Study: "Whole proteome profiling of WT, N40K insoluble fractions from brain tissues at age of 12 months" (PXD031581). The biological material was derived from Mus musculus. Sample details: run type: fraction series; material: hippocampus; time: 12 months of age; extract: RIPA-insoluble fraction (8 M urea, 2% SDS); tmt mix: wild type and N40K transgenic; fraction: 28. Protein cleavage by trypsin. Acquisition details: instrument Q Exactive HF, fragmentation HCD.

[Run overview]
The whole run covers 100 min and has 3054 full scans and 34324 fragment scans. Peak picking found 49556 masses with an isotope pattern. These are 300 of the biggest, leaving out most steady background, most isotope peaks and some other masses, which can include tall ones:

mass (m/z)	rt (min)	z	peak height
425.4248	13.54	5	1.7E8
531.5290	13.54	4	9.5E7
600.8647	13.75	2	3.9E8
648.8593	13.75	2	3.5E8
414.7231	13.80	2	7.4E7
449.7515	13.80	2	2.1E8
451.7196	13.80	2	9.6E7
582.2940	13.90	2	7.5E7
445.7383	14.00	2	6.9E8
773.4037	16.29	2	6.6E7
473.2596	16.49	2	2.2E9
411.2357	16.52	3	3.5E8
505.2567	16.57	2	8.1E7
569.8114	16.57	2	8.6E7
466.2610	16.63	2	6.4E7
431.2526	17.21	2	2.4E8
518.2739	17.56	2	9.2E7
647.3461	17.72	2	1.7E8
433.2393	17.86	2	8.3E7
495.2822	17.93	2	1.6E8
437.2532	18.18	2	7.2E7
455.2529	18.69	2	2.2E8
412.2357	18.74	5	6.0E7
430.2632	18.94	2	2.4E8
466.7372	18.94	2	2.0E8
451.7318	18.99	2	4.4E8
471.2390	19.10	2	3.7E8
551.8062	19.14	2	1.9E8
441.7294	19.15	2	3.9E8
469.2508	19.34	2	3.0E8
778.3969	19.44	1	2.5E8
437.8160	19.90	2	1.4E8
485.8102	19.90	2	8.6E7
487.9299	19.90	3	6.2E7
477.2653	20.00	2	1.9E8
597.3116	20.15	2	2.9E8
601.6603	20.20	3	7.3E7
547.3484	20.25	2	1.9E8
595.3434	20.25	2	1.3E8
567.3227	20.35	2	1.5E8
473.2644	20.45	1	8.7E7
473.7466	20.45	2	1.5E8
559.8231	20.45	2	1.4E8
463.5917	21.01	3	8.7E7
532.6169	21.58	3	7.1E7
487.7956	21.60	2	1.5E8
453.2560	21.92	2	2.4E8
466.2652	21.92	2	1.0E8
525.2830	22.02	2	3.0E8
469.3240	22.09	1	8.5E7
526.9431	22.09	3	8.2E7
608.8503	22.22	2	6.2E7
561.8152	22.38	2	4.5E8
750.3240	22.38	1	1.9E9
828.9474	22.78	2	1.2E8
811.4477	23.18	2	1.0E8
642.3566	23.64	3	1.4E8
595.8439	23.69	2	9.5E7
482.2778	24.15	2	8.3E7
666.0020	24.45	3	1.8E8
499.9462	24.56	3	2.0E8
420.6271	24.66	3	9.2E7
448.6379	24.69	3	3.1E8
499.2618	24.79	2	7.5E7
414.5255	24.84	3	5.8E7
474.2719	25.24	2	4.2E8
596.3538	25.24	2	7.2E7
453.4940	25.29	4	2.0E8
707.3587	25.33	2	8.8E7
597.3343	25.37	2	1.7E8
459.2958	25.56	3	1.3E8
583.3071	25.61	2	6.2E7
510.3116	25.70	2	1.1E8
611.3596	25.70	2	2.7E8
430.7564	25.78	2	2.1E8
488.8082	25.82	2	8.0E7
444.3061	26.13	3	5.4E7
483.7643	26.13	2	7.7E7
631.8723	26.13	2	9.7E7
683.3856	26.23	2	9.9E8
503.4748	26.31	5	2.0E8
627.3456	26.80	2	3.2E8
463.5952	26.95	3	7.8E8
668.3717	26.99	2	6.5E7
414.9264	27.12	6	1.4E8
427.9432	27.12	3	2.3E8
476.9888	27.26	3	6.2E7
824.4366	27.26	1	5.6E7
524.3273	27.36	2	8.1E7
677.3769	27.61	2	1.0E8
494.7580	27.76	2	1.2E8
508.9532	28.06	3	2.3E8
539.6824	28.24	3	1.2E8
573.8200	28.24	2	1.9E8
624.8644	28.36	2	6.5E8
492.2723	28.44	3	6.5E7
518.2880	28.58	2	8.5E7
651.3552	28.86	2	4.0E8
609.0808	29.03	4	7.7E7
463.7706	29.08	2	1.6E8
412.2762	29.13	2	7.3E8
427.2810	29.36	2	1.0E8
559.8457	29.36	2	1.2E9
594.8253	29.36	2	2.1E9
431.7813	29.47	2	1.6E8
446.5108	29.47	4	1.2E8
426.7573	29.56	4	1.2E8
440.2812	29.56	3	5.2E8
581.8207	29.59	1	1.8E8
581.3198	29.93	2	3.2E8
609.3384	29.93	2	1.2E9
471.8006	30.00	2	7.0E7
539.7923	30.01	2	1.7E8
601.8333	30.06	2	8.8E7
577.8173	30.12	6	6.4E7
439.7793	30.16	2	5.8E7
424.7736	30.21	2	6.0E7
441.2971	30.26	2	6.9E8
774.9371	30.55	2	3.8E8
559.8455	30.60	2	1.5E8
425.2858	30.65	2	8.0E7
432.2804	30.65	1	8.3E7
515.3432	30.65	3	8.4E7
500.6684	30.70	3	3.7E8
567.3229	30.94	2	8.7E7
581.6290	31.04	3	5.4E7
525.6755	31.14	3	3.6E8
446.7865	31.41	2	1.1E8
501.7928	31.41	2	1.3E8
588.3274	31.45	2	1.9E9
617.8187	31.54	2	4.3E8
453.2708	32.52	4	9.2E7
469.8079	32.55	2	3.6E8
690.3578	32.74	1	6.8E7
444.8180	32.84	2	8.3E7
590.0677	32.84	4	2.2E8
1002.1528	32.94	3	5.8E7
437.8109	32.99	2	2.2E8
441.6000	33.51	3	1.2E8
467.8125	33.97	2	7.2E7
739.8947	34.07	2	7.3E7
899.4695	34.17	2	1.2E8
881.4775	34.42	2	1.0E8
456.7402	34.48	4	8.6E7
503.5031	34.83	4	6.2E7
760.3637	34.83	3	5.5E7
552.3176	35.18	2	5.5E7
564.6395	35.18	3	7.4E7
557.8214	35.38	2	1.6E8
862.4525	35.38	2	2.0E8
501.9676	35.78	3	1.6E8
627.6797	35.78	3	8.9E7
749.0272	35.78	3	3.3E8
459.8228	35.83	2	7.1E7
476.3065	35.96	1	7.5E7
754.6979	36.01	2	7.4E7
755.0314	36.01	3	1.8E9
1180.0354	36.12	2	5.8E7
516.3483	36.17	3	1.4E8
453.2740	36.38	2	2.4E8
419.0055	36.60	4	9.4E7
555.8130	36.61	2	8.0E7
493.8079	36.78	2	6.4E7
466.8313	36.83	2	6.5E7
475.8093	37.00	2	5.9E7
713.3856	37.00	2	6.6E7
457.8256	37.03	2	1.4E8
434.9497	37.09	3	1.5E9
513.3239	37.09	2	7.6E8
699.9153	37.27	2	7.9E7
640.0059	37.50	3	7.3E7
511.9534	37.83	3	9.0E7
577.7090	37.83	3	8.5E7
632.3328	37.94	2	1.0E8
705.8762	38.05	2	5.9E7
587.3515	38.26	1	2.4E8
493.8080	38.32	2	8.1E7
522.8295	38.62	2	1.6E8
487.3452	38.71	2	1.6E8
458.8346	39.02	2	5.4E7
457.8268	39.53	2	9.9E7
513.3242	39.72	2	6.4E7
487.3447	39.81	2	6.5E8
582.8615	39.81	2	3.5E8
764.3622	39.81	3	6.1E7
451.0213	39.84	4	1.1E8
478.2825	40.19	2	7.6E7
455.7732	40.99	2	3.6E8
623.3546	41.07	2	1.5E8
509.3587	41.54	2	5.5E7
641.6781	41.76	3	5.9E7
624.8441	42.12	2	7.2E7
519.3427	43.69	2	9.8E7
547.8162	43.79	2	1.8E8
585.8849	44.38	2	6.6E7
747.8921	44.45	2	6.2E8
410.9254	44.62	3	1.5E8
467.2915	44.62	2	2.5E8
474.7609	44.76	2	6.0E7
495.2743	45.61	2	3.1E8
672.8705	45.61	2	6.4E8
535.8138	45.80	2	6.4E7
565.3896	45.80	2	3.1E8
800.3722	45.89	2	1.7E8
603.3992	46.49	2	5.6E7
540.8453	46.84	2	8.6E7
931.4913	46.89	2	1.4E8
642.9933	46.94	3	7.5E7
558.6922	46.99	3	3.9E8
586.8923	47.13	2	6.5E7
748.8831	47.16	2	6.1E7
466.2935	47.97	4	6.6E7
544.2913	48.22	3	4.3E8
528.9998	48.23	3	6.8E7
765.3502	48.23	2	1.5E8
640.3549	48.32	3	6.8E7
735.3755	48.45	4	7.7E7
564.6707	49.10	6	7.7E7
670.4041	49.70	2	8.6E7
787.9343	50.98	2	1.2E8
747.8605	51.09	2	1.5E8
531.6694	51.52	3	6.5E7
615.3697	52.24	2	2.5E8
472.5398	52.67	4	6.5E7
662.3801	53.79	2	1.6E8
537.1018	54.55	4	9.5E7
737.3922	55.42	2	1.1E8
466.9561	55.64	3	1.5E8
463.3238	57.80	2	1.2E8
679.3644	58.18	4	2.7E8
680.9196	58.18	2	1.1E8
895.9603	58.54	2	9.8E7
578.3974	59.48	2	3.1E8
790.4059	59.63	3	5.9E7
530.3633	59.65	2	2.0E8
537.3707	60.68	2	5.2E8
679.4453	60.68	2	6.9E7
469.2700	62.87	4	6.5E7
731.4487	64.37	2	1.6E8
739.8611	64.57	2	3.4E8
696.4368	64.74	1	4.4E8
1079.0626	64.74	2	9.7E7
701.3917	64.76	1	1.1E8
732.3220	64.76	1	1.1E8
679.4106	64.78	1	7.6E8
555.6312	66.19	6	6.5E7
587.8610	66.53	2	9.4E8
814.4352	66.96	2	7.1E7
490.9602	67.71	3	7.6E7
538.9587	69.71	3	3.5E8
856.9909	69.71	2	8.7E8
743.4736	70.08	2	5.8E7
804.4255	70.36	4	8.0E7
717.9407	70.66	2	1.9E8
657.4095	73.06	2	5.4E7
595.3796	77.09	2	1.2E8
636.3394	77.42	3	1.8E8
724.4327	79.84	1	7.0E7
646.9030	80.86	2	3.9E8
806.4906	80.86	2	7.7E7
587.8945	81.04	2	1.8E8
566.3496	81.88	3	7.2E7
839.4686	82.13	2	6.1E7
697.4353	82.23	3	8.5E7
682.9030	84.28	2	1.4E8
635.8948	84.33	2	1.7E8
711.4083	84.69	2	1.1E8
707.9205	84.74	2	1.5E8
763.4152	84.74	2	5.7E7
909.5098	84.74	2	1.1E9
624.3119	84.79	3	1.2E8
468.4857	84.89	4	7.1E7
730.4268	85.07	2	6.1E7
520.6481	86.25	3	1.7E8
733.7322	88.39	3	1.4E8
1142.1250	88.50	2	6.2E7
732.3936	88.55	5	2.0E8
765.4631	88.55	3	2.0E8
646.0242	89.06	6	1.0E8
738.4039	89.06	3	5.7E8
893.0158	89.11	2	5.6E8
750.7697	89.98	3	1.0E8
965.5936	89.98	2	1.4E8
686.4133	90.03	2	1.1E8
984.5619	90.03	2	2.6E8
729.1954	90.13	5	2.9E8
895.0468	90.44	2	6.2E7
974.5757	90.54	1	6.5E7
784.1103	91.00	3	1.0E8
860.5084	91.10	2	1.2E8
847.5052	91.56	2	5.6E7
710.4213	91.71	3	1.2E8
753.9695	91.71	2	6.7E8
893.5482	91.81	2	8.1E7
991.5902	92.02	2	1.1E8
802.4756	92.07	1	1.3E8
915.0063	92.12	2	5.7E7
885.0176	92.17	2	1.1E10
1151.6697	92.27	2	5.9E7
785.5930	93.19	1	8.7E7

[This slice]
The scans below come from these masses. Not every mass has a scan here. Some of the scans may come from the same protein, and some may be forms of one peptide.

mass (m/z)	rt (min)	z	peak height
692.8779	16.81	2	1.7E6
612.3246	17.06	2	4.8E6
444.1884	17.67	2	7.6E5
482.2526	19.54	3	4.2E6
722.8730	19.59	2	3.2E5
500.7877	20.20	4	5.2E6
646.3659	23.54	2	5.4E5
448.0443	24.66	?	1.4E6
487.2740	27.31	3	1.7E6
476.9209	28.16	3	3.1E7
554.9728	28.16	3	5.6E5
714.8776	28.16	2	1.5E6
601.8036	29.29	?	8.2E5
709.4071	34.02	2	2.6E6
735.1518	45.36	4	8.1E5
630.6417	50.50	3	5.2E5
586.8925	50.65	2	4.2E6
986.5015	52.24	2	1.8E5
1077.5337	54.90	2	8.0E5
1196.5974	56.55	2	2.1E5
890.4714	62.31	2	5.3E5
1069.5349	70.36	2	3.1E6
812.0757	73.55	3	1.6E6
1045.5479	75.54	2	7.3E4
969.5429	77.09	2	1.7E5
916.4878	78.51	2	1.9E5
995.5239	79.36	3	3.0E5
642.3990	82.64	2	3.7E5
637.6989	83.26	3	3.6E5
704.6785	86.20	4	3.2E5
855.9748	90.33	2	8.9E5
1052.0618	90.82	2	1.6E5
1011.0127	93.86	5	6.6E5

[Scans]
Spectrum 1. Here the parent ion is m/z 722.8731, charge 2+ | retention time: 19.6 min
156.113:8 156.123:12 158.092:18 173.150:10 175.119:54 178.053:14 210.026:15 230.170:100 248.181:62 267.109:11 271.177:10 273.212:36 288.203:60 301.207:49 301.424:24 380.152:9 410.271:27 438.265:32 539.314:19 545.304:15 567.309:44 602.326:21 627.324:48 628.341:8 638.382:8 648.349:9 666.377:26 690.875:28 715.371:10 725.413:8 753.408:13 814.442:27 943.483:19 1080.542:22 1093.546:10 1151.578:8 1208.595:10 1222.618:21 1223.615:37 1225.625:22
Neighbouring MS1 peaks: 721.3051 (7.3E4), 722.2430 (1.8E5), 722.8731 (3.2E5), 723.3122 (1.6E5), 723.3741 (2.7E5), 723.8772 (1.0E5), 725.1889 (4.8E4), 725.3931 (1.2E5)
Plausible peptides:
1. [TMT6plex]-AHEVSM[Oxidation]QELR (0.99)
Ions assigned:
- intact tag, 230.170
- y2, 288.203
- y1, 175.119
- b1, 301.207
- b3, 567.309
- a1, 273.212
- b2, 438.265
- precursor-CH4SO(2+), 690.875
- a2, 410.271
- y7-CH4SO, 814.442
- b4, 666.377
- y9-CH4SO, 1080.542
- y8-CH4SO, 943.483
- a3, 539.314
- y1-NH3, 158.092
- y4, 545.304
- b5, 753.408
- internal HE, 267.109
- y6-CH4SO, 715.371
- y2-NH3, 271.177
- b8-CH4SO, 1093.546
- a4, 638.382
- y5-CH4SO, 628.341
- a5, 725.413

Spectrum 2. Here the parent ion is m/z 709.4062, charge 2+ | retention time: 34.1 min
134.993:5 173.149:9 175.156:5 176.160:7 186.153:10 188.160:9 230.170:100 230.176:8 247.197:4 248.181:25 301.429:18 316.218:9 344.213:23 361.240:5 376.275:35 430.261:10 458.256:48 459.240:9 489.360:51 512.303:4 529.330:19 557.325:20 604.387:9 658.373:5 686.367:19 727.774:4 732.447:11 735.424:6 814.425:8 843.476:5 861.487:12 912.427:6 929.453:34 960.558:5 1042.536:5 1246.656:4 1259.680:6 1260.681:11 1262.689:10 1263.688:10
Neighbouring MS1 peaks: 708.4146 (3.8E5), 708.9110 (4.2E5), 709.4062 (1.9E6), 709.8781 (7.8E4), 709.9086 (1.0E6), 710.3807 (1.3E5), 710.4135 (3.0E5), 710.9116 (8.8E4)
Plausible peptides:
1. [TMT6plex]-NNVEQDLK[TMT6plex] (0.99)
Ions assigned:
- intact tag, 230.170
- y2, 489.360
- b2, 458.256
- y1, 376.275
- b6, 929.453
- b1, 344.213
- b3, 557.325
- b4, 686.367
- a3, 529.330
- y5, 861.487
- y4, 732.447
- a2, 430.261
- a1, 316.218
- y3, 604.387
- b5, 814.425
- b6-NH3, 912.427
- a4, 658.373
- y5-H2O, 843.476
- b7, 1042.536
- y6, 960.558

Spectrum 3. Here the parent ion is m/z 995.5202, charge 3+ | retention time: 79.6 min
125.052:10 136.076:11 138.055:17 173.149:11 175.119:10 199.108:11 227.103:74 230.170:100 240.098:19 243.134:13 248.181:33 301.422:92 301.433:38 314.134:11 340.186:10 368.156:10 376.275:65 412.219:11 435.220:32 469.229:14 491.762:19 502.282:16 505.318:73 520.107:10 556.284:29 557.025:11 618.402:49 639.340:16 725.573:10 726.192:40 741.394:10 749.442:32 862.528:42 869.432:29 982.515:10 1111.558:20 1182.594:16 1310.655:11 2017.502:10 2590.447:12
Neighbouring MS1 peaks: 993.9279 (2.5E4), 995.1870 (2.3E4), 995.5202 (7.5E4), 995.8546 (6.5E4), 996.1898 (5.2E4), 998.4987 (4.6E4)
Plausible peptides:
1. [TMT6plex]-TNGHTELEAQSPELEQQLMIEK[TMT6plex] isolated at M+1 (0.95)
Ions assigned:
- intact tag, 230.170
- internal PE, 227.103
- y2, 505.318
- y1, 376.275
- y3, 618.402
- y5, 862.528
- b6(2+), 435.220
- y4, 749.442
- b6, 869.432
- b8(2+), 556.284
- b8, 1111.558
- b7(2+), 491.762
- b4, 639.340
- b3, 502.282
- b9, 1182.594
- internal PELE, 469.229
- internal EL, 243.134
- internal SPE, 314.134
- b10, 1310.655
- internal PE-CO, 199.108
- internal PEL, 340.186
- b7, 982.515
- internal HTE, 368.156

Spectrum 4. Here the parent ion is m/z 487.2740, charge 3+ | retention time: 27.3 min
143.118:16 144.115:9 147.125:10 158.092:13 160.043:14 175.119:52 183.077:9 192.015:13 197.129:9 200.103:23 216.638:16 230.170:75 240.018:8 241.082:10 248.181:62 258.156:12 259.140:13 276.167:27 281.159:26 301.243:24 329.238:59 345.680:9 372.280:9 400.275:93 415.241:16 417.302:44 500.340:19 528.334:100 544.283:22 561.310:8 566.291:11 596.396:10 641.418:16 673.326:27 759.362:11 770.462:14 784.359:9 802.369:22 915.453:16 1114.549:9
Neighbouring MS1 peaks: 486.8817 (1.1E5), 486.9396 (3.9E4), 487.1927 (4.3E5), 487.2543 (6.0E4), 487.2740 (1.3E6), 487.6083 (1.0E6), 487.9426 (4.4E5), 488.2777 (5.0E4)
Plausible peptides:
1. [TMT6plex]-VAQLEEERTR (0.99)
Ions assigned:
- b3, 528.334
- b2, 400.275
- intact tag, 230.170
- b1, 329.238
- y1, 175.119
- y5-NH3, 673.326
- y2, 276.167
- y4(2+), 281.159
- a1, 301.243
- internal AQ, 200.103
- y4-NH3, 544.283
- y6-NH3, 802.369
- a3, 500.340
- y3-NH3, 415.241
- b4, 641.418
- y3(2+), 216.638
- y7-NH3, 915.453
- b5, 770.462
- y1-NH3, 158.092
- y2-NH3, 259.140
- y2-H2O, 258.156
- y9(2+), 566.291
- y5(2+), 345.680
- y9-NH3, 1114.549
- a2, 372.280
- y4, 561.310

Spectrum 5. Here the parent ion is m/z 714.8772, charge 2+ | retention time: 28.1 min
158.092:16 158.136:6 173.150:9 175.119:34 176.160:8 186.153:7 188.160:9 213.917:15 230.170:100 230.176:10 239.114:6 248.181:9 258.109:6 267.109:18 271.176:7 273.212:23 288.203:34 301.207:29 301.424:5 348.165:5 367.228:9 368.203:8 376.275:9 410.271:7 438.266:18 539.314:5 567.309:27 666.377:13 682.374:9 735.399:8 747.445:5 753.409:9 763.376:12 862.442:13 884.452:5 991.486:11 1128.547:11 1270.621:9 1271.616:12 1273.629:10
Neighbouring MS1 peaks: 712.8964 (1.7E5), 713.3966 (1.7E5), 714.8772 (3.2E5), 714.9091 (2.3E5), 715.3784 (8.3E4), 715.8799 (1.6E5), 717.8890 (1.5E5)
Relative to scan 1, this peptide measures about 15.99 Da lighter. Recurring here: scan 1's b1, b2, b3, b4, b5, y1 and y2.
Plausible peptides:
1. [TMT6plex]-AHEVSMQELR (0.99)
Ions assigned:
- intact tag, 230.170
- y2, 288.203
- y1, 175.119
- b1, 301.207
- b3, 567.309
- a1, 273.212
- internal HE, 267.109
- b2, 438.266
- y1-NH3, 158.092
- b4, 666.377
- y7, 862.442
- y6, 763.376
- y8, 991.486
- y9, 1128.547
- b5, 753.409
- b5-H2O(2+), 368.203
- b5-H2O, 735.399
- a2, 410.271
- y2-NH3, 271.176
- internal HE-CO, 239.114
- internal QE, 258.109
- a3, 539.314
- b6, 884.452

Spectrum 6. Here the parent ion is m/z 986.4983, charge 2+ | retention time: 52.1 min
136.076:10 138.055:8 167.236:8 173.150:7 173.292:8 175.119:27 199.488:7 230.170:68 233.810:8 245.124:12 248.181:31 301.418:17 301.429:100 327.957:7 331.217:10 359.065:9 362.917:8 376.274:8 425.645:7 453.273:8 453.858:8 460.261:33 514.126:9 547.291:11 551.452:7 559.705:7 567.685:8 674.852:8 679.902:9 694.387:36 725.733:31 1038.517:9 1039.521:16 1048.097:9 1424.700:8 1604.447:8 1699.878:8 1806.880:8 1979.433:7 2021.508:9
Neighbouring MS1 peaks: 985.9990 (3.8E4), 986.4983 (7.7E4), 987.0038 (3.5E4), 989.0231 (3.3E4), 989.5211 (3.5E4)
Plausible peptides:
1. [TMT6plex]-TESLSADAGTDYVGISR isolated at M+1 (0.90)
Ions assigned:
- intact tag, 230.170
- y6, 694.387
- b2, 460.261
- y1, 175.119
- y10 isotope, 1039.521
- y2-NH3, 245.124
- b3, 547.291
- b1, 331.217
- Y immonium, 136.076
- y10, 1038.517
- y14, 1424.700

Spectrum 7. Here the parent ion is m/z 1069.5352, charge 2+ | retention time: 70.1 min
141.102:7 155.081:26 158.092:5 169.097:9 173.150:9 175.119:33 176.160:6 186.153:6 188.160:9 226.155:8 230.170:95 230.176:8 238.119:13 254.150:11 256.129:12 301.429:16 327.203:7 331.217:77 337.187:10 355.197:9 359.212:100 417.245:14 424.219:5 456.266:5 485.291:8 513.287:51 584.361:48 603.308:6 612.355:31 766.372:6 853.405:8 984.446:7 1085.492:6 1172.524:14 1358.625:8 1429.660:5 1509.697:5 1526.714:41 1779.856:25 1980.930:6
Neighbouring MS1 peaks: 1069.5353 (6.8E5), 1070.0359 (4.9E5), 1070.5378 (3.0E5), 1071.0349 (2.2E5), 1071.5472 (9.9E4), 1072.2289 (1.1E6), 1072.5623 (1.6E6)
Plausible peptides:
1. [TMT6plex]-EPGVPASVSTMSYGELER (0.99)
Ions assigned:
- b1, 359.212
- intact tag, 230.170
- a1, 331.217
- b3, 513.287
- a4, 584.361
- y14, 1526.714
- y1, 175.119
- b4, 612.355
- internal PG, 155.081
- y17, 1779.856
- y10, 1172.524
- y3, 417.245
- internal PAS-H2O, 238.119
- internal PAS, 256.129
- internal PGV, 254.150
- internal VPAS, 355.197
- internal PA, 169.097
- a3, 485.291
- y12, 1358.625
- y7, 853.405
- y8, 984.446
- internal PA-CO, 141.102
- y9, 1085.492
- y6, 766.372
- y5, 603.308
- b2, 456.266
- y1-NH3, 158.092
- y14-NH3, 1509.697
- y13, 1429.660

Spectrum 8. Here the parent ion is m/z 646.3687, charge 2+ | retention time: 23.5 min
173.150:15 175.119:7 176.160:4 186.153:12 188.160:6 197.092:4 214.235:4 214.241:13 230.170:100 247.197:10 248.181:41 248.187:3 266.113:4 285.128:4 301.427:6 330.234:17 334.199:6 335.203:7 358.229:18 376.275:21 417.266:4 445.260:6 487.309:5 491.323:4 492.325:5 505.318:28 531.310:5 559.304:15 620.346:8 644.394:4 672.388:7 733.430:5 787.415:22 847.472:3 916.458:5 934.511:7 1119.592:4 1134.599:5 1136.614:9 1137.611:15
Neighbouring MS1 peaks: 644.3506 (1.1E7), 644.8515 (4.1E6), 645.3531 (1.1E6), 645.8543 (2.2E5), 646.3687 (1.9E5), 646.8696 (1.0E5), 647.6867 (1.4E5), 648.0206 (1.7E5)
Plausible peptides:
1. [TMT6plex]-QSNLDEK[TMT6plex] (0.99)
Ions assigned:
- intact tag, 230.170
- y2, 505.318
- b5, 787.415
- y1, 376.275
- b1, 358.229
- a1, 330.234
- b3, 559.304
- y3, 620.346
- y6, 934.511
- b4, 672.388
- b2, 445.260
- y2-H2O, 487.309
- b6, 916.458
- a3, 531.310
- y4, 733.430
- a2, 417.266
- a4, 644.394
- y5, 847.472

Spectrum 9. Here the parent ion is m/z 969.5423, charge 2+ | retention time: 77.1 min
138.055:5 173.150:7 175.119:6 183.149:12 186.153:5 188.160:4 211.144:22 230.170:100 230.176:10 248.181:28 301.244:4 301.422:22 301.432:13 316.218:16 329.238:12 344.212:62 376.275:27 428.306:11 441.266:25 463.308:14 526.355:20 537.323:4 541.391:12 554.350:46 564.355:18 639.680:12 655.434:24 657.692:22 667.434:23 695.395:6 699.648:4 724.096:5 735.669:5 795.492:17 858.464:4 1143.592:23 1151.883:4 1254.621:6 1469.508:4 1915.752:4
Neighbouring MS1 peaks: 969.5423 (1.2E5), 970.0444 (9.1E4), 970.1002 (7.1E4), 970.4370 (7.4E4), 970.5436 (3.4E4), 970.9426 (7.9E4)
Plausible peptides:
1. [TMT6plex]-NPLIQPTSYMTSK[TMT6plex] (0.99)
Ions assigned:
- intact tag, 230.170
- b1, 344.212
- b3, 554.350
- y1, 376.275
- b2, 441.266
- y8, 1143.592
- b4, 667.434
- internal PL, 211.144
- a3, 526.355
- y3, 564.355
- b5, 795.492
- a1, 316.218
- y2, 463.308
- internal PL-CO, 183.149
- y4, 695.395
- y9-NH3, 1254.621
- y5, 858.464
- b3-NH3, 537.323

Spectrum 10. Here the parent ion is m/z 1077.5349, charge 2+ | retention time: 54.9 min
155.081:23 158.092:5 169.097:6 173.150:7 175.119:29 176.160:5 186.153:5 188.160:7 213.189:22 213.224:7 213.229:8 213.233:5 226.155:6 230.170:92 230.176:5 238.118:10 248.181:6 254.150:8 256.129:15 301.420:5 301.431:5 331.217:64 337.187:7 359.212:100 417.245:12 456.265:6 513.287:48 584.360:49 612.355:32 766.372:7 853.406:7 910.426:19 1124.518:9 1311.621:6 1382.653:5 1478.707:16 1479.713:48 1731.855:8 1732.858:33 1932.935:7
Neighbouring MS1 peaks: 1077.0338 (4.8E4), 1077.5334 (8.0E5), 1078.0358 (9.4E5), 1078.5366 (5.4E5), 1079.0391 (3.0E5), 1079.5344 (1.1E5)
Against scan 7, the neutral mass is about 16.00 Da heavier. The peaks in common include that scan's b1, b2, b3, b4, y1, y3, y6 and y7.
Plausible peptides:
1. [TMT6plex]-EPGVPASVSTM[Oxidation]SYGELER (0.90)
Ions assigned:
- b1, 359.212
- intact tag, 230.170
- a1, 331.217
- a4, 584.360
- b3, 513.287
- b4, 612.355
- y1, 175.119
- internal PG, 155.081
- y14-CH4SO, 1478.707
- internal PAS, 256.129
- y3, 417.245
- internal PAS-H2O, 238.118
- y10-CH4SO, 1124.518
- y17-CH4SO, 1731.855
- internal PGV, 254.150
- y7, 853.406
- y6, 766.372
- internal PA, 169.097
- b2, 456.265
- y1-NH3, 158.092

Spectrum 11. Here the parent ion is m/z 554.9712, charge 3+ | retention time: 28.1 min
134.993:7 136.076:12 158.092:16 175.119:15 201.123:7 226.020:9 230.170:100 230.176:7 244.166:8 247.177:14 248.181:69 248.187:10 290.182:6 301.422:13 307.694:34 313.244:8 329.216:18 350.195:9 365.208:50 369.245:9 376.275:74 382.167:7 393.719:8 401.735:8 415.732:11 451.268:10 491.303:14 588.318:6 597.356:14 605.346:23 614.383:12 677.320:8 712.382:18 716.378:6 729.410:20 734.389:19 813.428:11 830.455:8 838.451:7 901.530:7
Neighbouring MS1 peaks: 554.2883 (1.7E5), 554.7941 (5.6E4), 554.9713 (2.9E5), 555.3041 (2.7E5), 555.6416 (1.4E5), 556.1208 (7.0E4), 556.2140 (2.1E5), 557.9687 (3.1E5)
Plausible peptides:
1. [TMT6plex]-RLDDTVENDK[TMT6plex] (0.90)
Ions assigned:
- intact tag, 230.170
- y1, 376.275
- b4(2+), 365.208
- b3(2+), 307.694
- y3, 605.346
- b4, 729.410
- y4, 734.389
- b4-NH3, 712.382
- b3-NH3, 597.356
- y2, 491.303
- b3, 614.383
- b5-NH3, 813.428
- b5(2+), 415.732
- b5, 830.455
- internal TV, 201.123
- y4-H2O, 716.378
- y3-NH3, 588.318

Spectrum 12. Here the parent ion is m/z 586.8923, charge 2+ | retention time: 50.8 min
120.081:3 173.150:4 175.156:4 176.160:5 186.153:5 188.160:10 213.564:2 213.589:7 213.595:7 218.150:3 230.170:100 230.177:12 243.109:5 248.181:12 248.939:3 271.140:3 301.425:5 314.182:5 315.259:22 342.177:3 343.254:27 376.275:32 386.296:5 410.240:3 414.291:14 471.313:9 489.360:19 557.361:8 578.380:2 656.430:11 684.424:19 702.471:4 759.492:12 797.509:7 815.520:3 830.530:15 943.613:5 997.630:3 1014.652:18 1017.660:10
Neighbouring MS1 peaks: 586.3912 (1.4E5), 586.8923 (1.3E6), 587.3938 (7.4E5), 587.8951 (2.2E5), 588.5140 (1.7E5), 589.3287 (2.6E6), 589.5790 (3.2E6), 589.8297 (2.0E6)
Plausible peptides:
1. [TMT6plex]-LAGNVLK[TMT6plex] (0.98)
Ions assigned:
- intact tag, 230.170
- y1, 376.275
- b1, 343.254
- a1, 315.259
- b5, 684.424
- y2, 489.360
- y6, 830.530
- b2, 414.291
- y5, 759.492
- a5, 656.430
- b3, 471.313
- b6, 797.509
- internal AGN, 243.109
- a2, 386.296
- y4, 702.471
- internal GNV, 271.140
- internal AGNV, 342.177
- precursor-NH3(2+), 578.380

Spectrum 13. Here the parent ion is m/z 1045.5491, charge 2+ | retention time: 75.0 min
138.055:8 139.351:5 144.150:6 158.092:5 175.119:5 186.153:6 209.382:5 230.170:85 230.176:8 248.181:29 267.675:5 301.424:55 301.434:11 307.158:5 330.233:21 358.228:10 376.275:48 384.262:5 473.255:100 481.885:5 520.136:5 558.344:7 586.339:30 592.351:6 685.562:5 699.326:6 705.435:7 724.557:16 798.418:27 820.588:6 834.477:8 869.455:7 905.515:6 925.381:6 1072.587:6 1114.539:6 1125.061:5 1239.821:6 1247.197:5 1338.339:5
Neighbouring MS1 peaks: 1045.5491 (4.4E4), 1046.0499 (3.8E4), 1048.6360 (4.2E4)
Plausible peptides:
1. [TMT6plex]-QDLPN[Deamidated]AMNAAEITDK[TMT6plex] (0.98)
Ions assigned:
- b2, 473.255
- intact tag, 230.170
- y1, 376.275
- b3, 586.339
- b5, 798.418
- a1, 330.233
- b1, 358.228
- y5, 834.477
- b6, 869.455
- a3, 558.344
- y4, 705.435
- y3, 592.351
- b8, 1114.539
- y6, 905.515
- y8-H2O, 1072.587

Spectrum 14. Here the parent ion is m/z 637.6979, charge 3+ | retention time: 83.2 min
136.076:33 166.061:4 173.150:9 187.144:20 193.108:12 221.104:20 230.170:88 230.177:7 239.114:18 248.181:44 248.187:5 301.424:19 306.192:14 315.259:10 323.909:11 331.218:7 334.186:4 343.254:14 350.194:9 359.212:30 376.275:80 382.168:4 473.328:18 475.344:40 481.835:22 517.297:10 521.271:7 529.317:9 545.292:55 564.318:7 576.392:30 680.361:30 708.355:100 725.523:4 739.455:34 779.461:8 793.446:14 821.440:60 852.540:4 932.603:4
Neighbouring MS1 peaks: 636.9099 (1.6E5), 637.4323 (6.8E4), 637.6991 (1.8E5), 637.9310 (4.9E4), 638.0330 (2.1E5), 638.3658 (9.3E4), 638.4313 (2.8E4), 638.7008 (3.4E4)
Plausible peptides:
1. [TMT6plex]-EWYIHTIYTVK[TMT6plex] (0.99)
Ions assigned:
- b3, 708.355
- intact tag, 230.170
- y1, 376.275
- b4, 821.440
- b2, 545.292
- y2, 475.344
- y4, 739.455
- Y immonium, 136.076
- y3, 576.392
- b1, 359.212
- a3, 680.361
- internal HT-H2O, 221.104
- internal HT, 239.114
- a4, 793.446
- a2, 517.297
- a1, 331.218
- b6-H2O(2+), 521.271
- y5, 852.540

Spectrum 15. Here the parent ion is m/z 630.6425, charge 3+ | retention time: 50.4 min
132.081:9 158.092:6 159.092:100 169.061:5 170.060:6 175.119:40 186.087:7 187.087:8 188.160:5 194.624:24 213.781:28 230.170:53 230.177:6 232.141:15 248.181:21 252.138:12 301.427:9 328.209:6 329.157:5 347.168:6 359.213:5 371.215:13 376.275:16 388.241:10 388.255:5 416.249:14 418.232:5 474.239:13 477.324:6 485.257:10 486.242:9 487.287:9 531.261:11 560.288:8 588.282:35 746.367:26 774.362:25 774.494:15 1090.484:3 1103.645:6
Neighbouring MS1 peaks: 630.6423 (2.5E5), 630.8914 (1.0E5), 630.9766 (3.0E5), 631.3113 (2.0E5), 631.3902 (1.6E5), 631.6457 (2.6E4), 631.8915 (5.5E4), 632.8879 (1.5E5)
Plausible peptides:
1. [TMT6plex]-EDGGWWEGQIN[Deamidated]GRR (0.90)
Ions assigned:
- W immonium, 159.092
- intact tag, 230.170
- y1, 175.119
- b4, 588.282
- a5, 746.367
- b5, 774.362
- y3(2+), 194.624
- b2, 474.239
- y3-NH3, 371.215
- y4(2+), 252.138
- b3, 531.261
- y4-H2O, 485.257
- y3, 388.241
- y4-NH3, 486.242
- a4, 560.288
- internal GQ, 186.087
- y1-NH3, 158.092
- internal N[Deamidated]GR, 329.157
- b1, 359.213

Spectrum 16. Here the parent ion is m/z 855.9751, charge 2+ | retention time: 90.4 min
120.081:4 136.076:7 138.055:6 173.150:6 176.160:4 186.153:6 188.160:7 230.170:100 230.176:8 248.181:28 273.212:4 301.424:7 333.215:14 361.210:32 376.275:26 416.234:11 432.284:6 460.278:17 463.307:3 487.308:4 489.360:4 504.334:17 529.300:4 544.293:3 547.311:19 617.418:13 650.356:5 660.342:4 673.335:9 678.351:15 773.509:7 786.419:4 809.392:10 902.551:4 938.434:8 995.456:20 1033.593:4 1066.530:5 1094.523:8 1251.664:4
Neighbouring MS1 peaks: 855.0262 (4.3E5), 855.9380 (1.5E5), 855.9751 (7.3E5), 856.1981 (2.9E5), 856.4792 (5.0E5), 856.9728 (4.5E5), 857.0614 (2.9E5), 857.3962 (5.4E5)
Plausible peptides:
1. [TMT6plex]-MVSMMEGVIQK[TMT6plex] (0.99)
Ions assigned:
- intact tag, 230.170
- b1, 361.210
- y1, 376.275
- b7, 995.456
- b3, 547.311
- y2, 504.334
- b2, 460.278
- b4, 678.351
- a1, 333.215
- y3, 617.418
- b5, 809.392
- b6, 938.434
- b8, 1094.523
- y5, 773.509
- a2, 432.284
- a8, 1066.530
- a4, 650.356
- b4-H2O, 660.342
- b3-H2O, 529.300
- y2-NH3, 487.308
- y9, 1251.664
- y7, 1033.593
- y6, 902.551

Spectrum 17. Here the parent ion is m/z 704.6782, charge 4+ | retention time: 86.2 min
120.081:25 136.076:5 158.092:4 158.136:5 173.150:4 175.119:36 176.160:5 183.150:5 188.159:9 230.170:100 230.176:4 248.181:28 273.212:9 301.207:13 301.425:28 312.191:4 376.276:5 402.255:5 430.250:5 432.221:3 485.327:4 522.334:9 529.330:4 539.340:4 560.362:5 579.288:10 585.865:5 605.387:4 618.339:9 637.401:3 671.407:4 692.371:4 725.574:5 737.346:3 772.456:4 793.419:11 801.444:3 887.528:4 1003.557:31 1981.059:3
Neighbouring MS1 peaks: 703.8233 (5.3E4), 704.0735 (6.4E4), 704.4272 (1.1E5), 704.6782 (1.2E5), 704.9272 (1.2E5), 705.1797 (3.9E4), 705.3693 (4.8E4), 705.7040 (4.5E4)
Plausible peptides:
1. [TMT6plex]-AENGK[TMT6plex]LVINGK[TMT6plex]PITIFQER isolated at M+1 (0.90)
2. [TMT6plex]-AENGK[TMT6plex]LVIN[Deamidated]GK[TMT6plex]PITIFQER (0.05)
Ions assigned for the first candidate:
- intact tag, 230.170
- y1, 175.119
- y8, 1003.557
- F immonium, 120.081
- b1, 301.207
- y6, 793.419
- y4, 579.288
- a1, 273.212
- b7(2+), 585.865
- b2, 430.250
- a2, 402.255
- y1-NH3, 158.092
- y5, 692.371
- internal NGK[TMT6plex], 529.330
- internal PIT, 312.191
- y3, 432.221

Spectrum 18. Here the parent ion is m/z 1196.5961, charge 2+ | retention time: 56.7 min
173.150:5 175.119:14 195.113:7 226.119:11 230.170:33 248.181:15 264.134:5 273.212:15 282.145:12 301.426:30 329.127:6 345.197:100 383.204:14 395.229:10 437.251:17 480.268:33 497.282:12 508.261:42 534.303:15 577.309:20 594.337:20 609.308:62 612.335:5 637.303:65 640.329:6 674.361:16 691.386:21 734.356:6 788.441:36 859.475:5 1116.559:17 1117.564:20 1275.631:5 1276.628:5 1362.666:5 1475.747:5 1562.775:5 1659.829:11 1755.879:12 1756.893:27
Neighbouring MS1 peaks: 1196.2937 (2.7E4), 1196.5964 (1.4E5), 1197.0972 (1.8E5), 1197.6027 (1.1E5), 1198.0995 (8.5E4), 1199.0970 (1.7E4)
Plausible peptides:
1. [TMT6plex]-DYEPPSLSSAPC[Carbamidomethyl]APPPPPQR (0.99)
Ions assigned:
- b1, 345.197
- b3, 637.303
- a3, 609.308
- b2, 508.261
- y7, 788.441
- a2, 480.268
- intact tag, 230.170
- y6, 691.386
- y10 isotope, 1117.564
- y5, 594.337
- y5-NH3, 577.309
- y10, 1116.559
- y6-NH3, 674.361
- y1, 175.119
- y3-NH3, 383.204
- y4, 497.282
- internal PPS, 282.145
- y17, 1755.879
- internal PQ, 226.119
- internal PPSL, 395.229
- internal PP, 195.113
- b4, 734.356
- internal APC[Carbamidomethyl], 329.127
- b10, 1276.628
- y8, 859.475
- internal PPS-H2O, 264.134

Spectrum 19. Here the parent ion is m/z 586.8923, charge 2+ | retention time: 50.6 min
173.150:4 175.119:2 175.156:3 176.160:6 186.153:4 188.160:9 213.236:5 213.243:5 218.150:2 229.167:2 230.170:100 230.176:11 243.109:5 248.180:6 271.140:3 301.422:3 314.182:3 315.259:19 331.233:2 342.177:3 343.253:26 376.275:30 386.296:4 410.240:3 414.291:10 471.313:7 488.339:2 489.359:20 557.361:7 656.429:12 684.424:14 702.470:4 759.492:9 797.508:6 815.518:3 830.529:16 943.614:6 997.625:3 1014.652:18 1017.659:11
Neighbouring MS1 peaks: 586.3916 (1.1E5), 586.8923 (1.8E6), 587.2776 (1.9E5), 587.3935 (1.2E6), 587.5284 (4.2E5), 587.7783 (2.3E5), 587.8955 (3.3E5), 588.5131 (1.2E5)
The same precursor as scan 12 and at about the same time. The peaks in common include that scan's b3, b5, b6, y1, y2, y4, y5 and y6.
Plausible peptides:
1. [TMT6plex]-LAGNVLK[TMT6plex] (0.98)
Ions assigned:
- intact tag, 230.170
- y1, 376.275
- b1, 343.253
- y2, 489.359
- a1, 315.259
- y6, 830.529
- b5, 684.424
- a5, 656.429
- b2, 414.291
- y5, 759.492
- b3, 471.313
- b6, 797.508
- internal AGN, 243.109
- y4, 702.470
- a2, 386.296
- internal AGNV, 342.177
- internal GNV, 271.140

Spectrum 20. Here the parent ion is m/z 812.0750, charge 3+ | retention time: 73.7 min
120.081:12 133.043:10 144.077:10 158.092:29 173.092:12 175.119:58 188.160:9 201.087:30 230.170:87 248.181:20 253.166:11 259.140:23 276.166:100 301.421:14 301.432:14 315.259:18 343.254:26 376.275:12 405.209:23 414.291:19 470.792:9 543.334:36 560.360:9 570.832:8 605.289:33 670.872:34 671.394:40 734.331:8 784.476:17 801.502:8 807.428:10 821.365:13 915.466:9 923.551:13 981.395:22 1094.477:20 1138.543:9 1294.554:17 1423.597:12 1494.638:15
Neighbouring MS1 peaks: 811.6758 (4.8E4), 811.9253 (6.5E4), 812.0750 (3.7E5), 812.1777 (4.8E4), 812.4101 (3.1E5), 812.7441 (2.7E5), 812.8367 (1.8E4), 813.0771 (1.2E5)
Plausible peptides:
1. [TMT6plex]-LAEQLRAEAELC[Carbamidomethyl]SEAEETR (0.99)
Ions assigned:
- y2, 276.166
- intact tag, 230.170
- y1, 175.119
- b4, 671.394
- b3, 543.334
- b10(2+), 670.872
- y5, 605.289
- internal AE, 201.087
- y1-NH3, 158.092
- b1, 343.254
- y3, 405.209
- y2-NH3, 259.140
- y8, 981.395
- y9, 1094.477
- b2, 414.291
- a1, 315.259
- b5, 784.476
- y11, 1294.554
- y13, 1494.638
- b6-NH3, 923.551
- y7, 821.365
- y12, 1423.597
- internal AE-CO, 173.092
- C(cam) immonium, 133.043
- b12(2+), 807.428
- b14(2+), 915.466
- b6(2+), 470.792
- b8(2+), 570.832
- y6, 734.331

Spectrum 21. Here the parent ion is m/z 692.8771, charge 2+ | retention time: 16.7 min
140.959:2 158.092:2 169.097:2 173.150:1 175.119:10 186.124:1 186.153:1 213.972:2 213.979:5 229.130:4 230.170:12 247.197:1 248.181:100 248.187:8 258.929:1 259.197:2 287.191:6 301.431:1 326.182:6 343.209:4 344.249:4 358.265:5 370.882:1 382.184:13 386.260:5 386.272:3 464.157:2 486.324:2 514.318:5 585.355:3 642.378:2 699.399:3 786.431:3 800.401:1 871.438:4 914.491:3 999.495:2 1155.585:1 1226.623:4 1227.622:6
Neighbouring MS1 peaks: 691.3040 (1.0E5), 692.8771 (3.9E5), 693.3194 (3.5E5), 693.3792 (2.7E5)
Plausible peptides:
1. [TMT6plex]-GVQAGGSQQPAR (0.99)
Ions assigned:
- intact tag, 230.170
- y1, 175.119
- y3-NH3, 326.182
- b1, 287.191
- b3, 514.318
- b2, 386.260
- a2, 358.265
- y2-NH3, 229.130
- y3, 343.209
- y9, 871.438
- b6, 699.399
- b7, 786.431
- b8, 914.491
- b4, 585.355
- y1-NH3, 158.092
- a1, 259.197
- y10, 999.495
- b5, 642.378
- a3, 486.324
- y8, 800.401

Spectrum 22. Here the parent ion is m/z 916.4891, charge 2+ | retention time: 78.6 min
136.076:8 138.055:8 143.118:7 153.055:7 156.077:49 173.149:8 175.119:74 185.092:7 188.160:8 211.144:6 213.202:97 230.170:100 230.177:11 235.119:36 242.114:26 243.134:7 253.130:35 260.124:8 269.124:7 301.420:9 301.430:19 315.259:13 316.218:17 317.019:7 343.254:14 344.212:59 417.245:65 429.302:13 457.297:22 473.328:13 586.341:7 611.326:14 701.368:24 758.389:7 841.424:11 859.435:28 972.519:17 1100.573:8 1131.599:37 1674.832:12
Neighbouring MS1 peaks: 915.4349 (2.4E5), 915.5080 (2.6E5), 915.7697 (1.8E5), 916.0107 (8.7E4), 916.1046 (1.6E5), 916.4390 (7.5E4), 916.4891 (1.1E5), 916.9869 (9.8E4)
Plausible peptides:
1. [TMT6plex]-NLEN[Deamidated]GTLQLSDLER (0.99)
Ions assigned:
- intact tag, 230.170
- y1, 175.119
- y3, 417.245
- b1, 344.212
- y10, 1131.599
- b6, 859.435
- b4, 701.368
- b2, 457.297
- b7, 972.519
- a1, 316.218
- a2, 429.302
- b6-H2O, 841.424
- b8, 1100.573
- b5, 758.389
- internal LE, 243.134
- b3, 586.341

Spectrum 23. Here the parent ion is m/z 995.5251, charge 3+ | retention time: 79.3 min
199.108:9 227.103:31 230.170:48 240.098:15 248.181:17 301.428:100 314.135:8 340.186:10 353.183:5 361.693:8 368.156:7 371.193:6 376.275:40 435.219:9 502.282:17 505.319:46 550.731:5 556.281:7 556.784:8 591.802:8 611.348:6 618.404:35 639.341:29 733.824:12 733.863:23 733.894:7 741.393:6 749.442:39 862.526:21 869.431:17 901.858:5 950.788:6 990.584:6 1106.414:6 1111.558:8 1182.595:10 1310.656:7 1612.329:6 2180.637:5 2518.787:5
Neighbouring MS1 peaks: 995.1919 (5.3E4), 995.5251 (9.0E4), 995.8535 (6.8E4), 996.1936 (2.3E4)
Plausible peptides:
1. [TMT6plex]-TNGHTELEAQSPELEQQLMIEK[TMT6plex] isolated at M+1 (0.98)
Ions assigned:
- intact tag, 230.170
- y2, 505.319
- y1, 376.275
- y4, 749.442
- y3, 618.404
- internal PE, 227.103
- b4, 639.341
- y5, 862.526
- b3, 502.282
- b6, 869.431
- internal PEL, 340.186
- b9, 1182.595
- internal PE-CO, 199.108
- b6(2+), 435.219
- b8, 1111.558
- b5-H2O(2+), 361.693
- b9(2+), 591.802
- b8(2+) isotope, 556.784
- internal SPE, 314.135
- b8(2+), 556.281
- internal HTE, 368.156
- b10, 1310.656
- a4, 611.348
- y6, 990.584
- internal LEQ, 371.193
- internal LEQ-H2O, 353.183

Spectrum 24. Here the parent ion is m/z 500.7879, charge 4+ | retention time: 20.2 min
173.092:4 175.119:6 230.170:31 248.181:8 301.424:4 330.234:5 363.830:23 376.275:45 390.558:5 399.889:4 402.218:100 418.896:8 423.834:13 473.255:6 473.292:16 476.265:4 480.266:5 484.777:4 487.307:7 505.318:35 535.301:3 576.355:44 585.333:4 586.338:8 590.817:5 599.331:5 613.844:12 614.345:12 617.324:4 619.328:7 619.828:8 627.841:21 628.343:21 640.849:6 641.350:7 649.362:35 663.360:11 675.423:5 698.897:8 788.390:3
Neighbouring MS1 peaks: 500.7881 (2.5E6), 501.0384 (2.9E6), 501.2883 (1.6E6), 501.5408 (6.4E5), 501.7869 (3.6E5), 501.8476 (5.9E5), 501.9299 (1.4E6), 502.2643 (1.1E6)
Plausible peptides:
1. [TMT6plex]-RAERPETQGAVAEK[TMT6plex] (0.99)
Ions assigned:
- y1, 376.275
- y3, 576.355
- y2, 505.318
- intact tag, 230.170
- b9(2+) isotope, 628.343
- b9(2+), 627.841
- b10(2+), 663.360
- y11-H2O(2+), 698.897
- b9-NH3(2+) isotope, 619.828
- b9(3+), 418.896
- y2-H2O, 487.307
- b9-NH3(2+), 619.328
- b8(2+), 599.331
- y4, 675.423
- b8-NH3(2+), 590.817
- b6(2+), 484.777
- b8(3+), 399.889
- b6-NH3(2+), 476.265
- b7(2+), 535.301

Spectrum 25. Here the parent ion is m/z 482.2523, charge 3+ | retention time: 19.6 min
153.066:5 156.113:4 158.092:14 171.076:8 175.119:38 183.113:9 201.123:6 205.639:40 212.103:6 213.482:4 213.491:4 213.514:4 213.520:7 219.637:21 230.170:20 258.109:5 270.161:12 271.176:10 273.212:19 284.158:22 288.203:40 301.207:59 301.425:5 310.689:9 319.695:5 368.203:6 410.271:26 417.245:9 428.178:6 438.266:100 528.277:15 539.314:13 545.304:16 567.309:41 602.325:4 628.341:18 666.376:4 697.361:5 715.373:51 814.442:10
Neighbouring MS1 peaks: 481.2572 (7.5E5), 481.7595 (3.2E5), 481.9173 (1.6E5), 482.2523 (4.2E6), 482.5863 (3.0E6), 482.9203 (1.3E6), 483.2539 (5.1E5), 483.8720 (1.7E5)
Same neutral mass as scan 1, in a different charge state and at about the same time. Recurring here: that scan's b1, b2, b3, b4, y1, y2 and y4.
Plausible peptides:
1. [TMT6plex]-AHEVSM[Oxidation]QELR (0.99)
Ions assigned:
- b2, 438.266
- b1, 301.207
- y6-CH4SO, 715.373
- b3, 567.309
- y2, 288.203
- y1, 175.119
- a2, 410.271
- b3(2+), 284.158
- b2(2+), 219.637
- intact tag, 230.170
- a1, 273.212
- y5-CH4SO, 628.341
- y4, 545.304
- y4-NH3, 528.277
- y1-NH3, 158.092
- a3, 539.314
- y2-NH3, 271.176
- y7-CH4SO, 814.442
- y3, 417.245
- b5-H2O(2+), 368.203
- internal QE, 258.109
- b4, 666.376

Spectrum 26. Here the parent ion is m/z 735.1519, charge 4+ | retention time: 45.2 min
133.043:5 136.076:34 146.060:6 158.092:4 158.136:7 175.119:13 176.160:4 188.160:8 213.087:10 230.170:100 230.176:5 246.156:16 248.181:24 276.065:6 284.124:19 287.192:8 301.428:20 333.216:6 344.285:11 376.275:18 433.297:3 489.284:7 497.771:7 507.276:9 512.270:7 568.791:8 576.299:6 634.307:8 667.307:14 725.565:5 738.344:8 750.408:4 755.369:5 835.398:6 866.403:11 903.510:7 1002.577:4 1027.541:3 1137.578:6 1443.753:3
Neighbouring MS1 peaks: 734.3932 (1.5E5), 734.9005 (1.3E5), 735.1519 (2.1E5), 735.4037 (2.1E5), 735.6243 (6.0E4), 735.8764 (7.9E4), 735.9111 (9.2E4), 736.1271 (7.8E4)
Plausible peptides: unassigned

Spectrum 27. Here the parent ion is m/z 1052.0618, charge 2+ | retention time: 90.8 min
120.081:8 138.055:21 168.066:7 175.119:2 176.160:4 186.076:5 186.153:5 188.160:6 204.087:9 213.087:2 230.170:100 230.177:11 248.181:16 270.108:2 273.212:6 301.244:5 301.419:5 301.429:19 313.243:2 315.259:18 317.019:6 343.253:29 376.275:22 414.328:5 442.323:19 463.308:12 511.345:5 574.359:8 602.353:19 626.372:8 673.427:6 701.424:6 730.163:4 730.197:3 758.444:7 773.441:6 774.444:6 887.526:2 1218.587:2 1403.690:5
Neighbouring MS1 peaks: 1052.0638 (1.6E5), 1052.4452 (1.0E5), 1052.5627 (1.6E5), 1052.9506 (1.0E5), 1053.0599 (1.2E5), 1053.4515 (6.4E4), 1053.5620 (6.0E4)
Plausible peptides:
1. [TMT6plex]-LVC[Carbamidomethyl]VGPDC[Carbamidomethyl]SLFYSK[TMT6plex] (0.90)
Ions assigned:
- intact tag, 230.170
- b1, 343.253
- y1, 376.275
- b3, 602.353
- b2, 442.323
- a1, 315.259
- y2, 463.308
- y3, 626.372
- a3, 574.359
- F immonium, 120.081
- b5, 758.444
- b4, 701.424
- y4, 773.441
- a4, 673.427
- a2, 414.328
- internal GPD, 270.108

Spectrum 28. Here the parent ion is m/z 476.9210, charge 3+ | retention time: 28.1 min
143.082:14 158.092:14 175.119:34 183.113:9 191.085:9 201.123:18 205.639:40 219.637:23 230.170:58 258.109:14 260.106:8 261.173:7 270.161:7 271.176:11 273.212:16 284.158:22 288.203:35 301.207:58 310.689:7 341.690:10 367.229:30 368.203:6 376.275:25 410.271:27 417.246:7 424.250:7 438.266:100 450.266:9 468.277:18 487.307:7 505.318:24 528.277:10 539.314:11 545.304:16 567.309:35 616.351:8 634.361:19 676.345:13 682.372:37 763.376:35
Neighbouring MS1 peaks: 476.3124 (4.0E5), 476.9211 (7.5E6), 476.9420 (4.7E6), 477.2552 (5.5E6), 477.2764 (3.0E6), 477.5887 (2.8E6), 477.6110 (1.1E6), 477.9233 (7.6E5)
Same neutral mass as scan 5, in a different charge state and at about the same time. Shared peaks include scan 5's b1, b2, b3, y1, y2 and y6.
Plausible peptides:
1. [TMT6plex]-AHEVSMQELR (0.99)
Ions assigned:
- b2, 438.266
- b1, 301.207
- intact tag, 230.170
- y2, 288.203
- y6, 763.376
- b3, 567.309
- y1, 175.119
- a2, 410.271
- b2(2+), 219.637
- b3(2+), 284.158
- y4, 545.304
- a1, 273.212
- y1-NH3, 158.092
- internal QE, 258.109
- y5, 676.345
- y2-NH3, 271.176
- a3, 539.314
- y4-NH3, 528.277
- internal MQ, 260.106
- y3, 417.246
- b5-H2O(2+), 368.203

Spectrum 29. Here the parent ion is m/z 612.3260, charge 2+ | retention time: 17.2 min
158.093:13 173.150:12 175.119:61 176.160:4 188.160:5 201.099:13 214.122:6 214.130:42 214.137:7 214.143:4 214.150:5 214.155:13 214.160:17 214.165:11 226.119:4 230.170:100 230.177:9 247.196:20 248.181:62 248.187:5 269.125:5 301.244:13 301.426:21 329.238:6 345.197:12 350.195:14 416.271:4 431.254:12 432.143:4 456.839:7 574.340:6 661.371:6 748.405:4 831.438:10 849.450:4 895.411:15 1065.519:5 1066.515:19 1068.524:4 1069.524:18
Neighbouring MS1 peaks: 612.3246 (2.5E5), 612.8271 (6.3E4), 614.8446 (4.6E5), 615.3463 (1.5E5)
Plausible peptides:
1. [TMT6plex]-VSSASSTAER (0.99)
Ions assigned:
- intact tag, 230.170
- y1, 175.119
- y9, 895.411
- y1-NH3, 158.093
- a1, 301.244
- b7-H2O, 831.438
- b5, 661.371
- b4, 574.340
- b1, 329.238
- b6, 748.405
- b2, 416.271
- b7, 849.450

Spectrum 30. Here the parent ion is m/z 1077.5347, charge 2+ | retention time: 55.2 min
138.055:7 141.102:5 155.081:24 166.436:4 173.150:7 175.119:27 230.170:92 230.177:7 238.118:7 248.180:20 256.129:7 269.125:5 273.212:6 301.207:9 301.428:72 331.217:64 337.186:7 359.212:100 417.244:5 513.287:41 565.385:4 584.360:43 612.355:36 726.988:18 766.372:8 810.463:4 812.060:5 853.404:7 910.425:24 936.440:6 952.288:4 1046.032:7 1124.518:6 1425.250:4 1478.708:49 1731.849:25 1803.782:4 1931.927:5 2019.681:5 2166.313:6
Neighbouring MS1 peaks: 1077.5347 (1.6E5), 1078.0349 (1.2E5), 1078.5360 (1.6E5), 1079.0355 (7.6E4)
Same precursor as scan 10 and at about the same time. The peaks in common include scan 10's b1, b3, b4, y1, y3, y6 and y7.
Plausible peptides:
1. [TMT6plex]-EPGVPASVSTM[Oxidation]SYGELER (0.90)
Ions assigned:
- b1, 359.212
- intact tag, 230.170
- a1, 331.217
- y14-CH4SO, 1478.708
- a4, 584.360
- b3, 513.287
- b4, 612.355
- y1, 175.119
- y17-CH4SO, 1731.849
- y6, 766.372
- internal PAS-H2O, 238.118
- y7, 853.404
- internal PAS, 256.129
- y10-CH4SO, 1124.518
- y8-CH4SO, 936.440
- y3, 417.244

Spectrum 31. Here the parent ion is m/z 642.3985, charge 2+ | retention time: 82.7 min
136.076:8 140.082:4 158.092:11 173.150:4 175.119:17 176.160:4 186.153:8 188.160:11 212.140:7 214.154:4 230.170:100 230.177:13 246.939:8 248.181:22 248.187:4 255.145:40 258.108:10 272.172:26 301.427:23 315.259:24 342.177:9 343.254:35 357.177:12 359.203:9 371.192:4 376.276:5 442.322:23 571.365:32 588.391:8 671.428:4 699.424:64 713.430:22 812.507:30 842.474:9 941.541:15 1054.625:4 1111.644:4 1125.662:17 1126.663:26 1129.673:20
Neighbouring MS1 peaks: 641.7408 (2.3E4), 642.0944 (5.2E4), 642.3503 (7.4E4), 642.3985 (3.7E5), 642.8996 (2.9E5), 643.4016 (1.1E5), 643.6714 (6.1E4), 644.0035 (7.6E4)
Plausible peptides:
1. [TMT6plex]-LVEQLLSPR (0.99)
Ions assigned:
- intact tag, 230.170
- b4, 699.424
- y2-NH3, 255.145
- b1, 343.254
- b3, 571.365
- b5, 812.507
- y2, 272.172
- a1, 315.259
- b2, 442.322
- y6, 713.430
- y1, 175.119
- y8, 941.541
- internal VEQ, 357.177
- y1-NH3, 158.092
- internal EQ, 258.108
- y7, 842.474
- y3, 359.203
- y3-NH3, 342.177
- a4, 671.428
- internal EQL, 371.192

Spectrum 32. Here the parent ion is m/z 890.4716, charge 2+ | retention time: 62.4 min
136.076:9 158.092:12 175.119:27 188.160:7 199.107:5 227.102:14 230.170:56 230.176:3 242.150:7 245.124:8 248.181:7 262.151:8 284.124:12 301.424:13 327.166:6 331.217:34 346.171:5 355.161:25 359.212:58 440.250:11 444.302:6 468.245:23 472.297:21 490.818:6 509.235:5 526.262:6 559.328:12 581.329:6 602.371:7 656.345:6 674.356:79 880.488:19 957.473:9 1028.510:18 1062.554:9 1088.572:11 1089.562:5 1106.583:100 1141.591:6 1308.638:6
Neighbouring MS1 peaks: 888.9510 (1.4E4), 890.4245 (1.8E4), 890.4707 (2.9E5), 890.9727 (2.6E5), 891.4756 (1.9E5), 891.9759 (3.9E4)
Plausible peptides:
1. [TMT6plex]-ELSDPEGAIIYTSR (0.99)
Ions assigned:
- y10, 1106.583
- b4, 674.356
- b1, 359.212
- intact tag, 230.170
- a1, 331.217
- y1, 175.119
- internal PEGA, 355.161
- internal PEGAI, 468.245
- b2, 472.297
- y8, 880.488
- b8, 1028.510
- internal PE, 227.102
- internal PEG, 284.124
- b3, 559.328
- y1-NH3, 158.092
- y10-H2O, 1088.572
- b7, 957.473
- Y immonium, 136.076
- y2-NH3, 245.124
- y2, 262.151
- internal GAI, 242.150
- b9, 1141.591
- internal PEGAII, 581.329
- a2, 444.302
- y12, 1308.638
- y4, 526.262
- b4-H2O, 656.345
- y3-NH3, 346.171
- y4-NH3, 509.235
- internal PE-CO, 199.107
- y10-NH3, 1089.562

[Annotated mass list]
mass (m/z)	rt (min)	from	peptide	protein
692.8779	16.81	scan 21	[TMT6plex]-GVQAGGSQQPAR	Rin1
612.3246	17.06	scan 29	[TMT6plex]-VSSASSTAER	Afdn
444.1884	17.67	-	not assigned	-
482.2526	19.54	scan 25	[TMT6plex]-AHEVSM[Oxidation]QELR	Myh14
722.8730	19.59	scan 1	[TMT6plex]-AHEVSM[Oxidation]QELR	Myh14
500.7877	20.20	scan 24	[TMT6plex]-RAERPETQGAVAEK[TMT6plex]	Rin1
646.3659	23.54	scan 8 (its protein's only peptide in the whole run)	[TMT6plex]-QSNLDEK[TMT6plex]	Shank2 (rests on one peptide)
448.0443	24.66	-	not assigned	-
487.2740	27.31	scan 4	[TMT6plex]-VAQLEEERTR	Myh14
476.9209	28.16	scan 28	[TMT6plex]-AHEVSMQELR	Myh14
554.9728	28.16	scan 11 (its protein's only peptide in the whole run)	[TMT6plex]-RLDDTVENDK[TMT6plex]	Rnpc3 (rests on one peptide)
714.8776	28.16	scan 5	[TMT6plex]-AHEVSMQELR	Myh14
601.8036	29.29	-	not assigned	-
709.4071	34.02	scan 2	[TMT6plex]-NNVEQDLK[TMT6plex]	Eps15
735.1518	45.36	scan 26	not assigned	-
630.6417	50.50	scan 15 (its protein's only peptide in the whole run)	[TMT6plex]-EDGGWWEGQIN[Deamidated]GRR	Sh3kbp1 (rests on one peptide)
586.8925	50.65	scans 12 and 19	[TMT6plex]-LAGNVLK[TMT6plex]	Hivep2
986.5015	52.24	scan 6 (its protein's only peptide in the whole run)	[TMT6plex]-TESLSADAGTDYVGISR isolated at M+1	Frem2 (rests on one peptide)
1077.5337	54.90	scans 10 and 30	[TMT6plex]-EPGVPASVSTM[Oxidation]SYGELER	Myh14
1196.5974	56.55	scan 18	[TMT6plex]-DYEPPSLSSAPC[Carbamidomethyl]APPPPPQR	Afdn
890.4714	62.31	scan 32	[TMT6plex]-ELSDPEGAIIYTSR	Pfas
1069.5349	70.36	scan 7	[TMT6plex]-EPGVPASVSTMSYGELER	Myh14
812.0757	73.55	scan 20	[TMT6plex]-LAEQLRAEAELC[Carbamidomethyl]SEAEETR	Myh14
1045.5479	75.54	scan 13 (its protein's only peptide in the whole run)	[TMT6plex]-QDLPN[Deamidated]AMNAAEITDK[TMT6plex]	Arf1 (or a close relative) (rests on one peptide)
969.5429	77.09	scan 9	[TMT6plex]-NPLIQPTSYMTSK[TMT6plex]	Hivep2
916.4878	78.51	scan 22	[TMT6plex]-NLEN[Deamidated]GTLQLSDLER	Stk24
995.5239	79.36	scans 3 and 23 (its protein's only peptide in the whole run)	[TMT6plex]-TNGHTELEAQSPELEQQLMIEK[TMT6plex] isolated at M+1	Kndc1 (rests on one peptide)
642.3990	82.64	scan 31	[TMT6plex]-LVEQLLSPR	Septin (A0A338P6R8)
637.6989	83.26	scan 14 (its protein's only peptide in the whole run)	[TMT6plex]-EWYIHTIYTVK[TMT6plex]	Frem2 (rests on one peptide)
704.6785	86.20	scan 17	[TMT6plex]-AENGK[TMT6plex]LVINGK[TMT6plex]PITIFQER isolated at M+1	Gapdh
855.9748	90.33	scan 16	[TMT6plex]-MVSMMEGVIQK[TMT6plex]	Afdn
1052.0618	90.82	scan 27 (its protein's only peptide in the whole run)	[TMT6plex]-LVC[Carbamidomethyl]VGPDC[Carbamidomethyl]SLFYSK[TMT6plex]	Cdpf1 (rests on one peptide)
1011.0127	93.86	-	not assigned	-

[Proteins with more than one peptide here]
- Scans 1, 4, 5, 7, 10, 20, 25, 28 and 30: 4 peptides of Myosin-14 (Myh14, Q6URW6). These scans cover residues 223-240, 903-931 and 1210-1219 of its 2000 residues.
- Scans 6 and 14: 2 peptides of FRAS1-related extracellular matrix protein 2 (Frem2, Q6NVD0). These scans cover residues 2039-2055 and 2997-3007 of its 3160 residues.
- Scans 9, 12 and 19: 2 peptides of Transcription factor HIVEP2 (Hivep2, Q3UHF7). These scans cover residues 1157-1169 and 1730-1736 of its 2430 residues.
- Scans 16, 18 and 29: 3 peptides of Afadin (Afdn, Q9QZQ1). These scans cover residues 560-569, 670-680 and 1689-1708 of its 1820 residues.
- Scans 21 and 24: 2 peptides of Ras and Rab interactor 1 (Rin1, Q921Q7). These scans cover residues 42-53 and 692-705 of its 763 residues.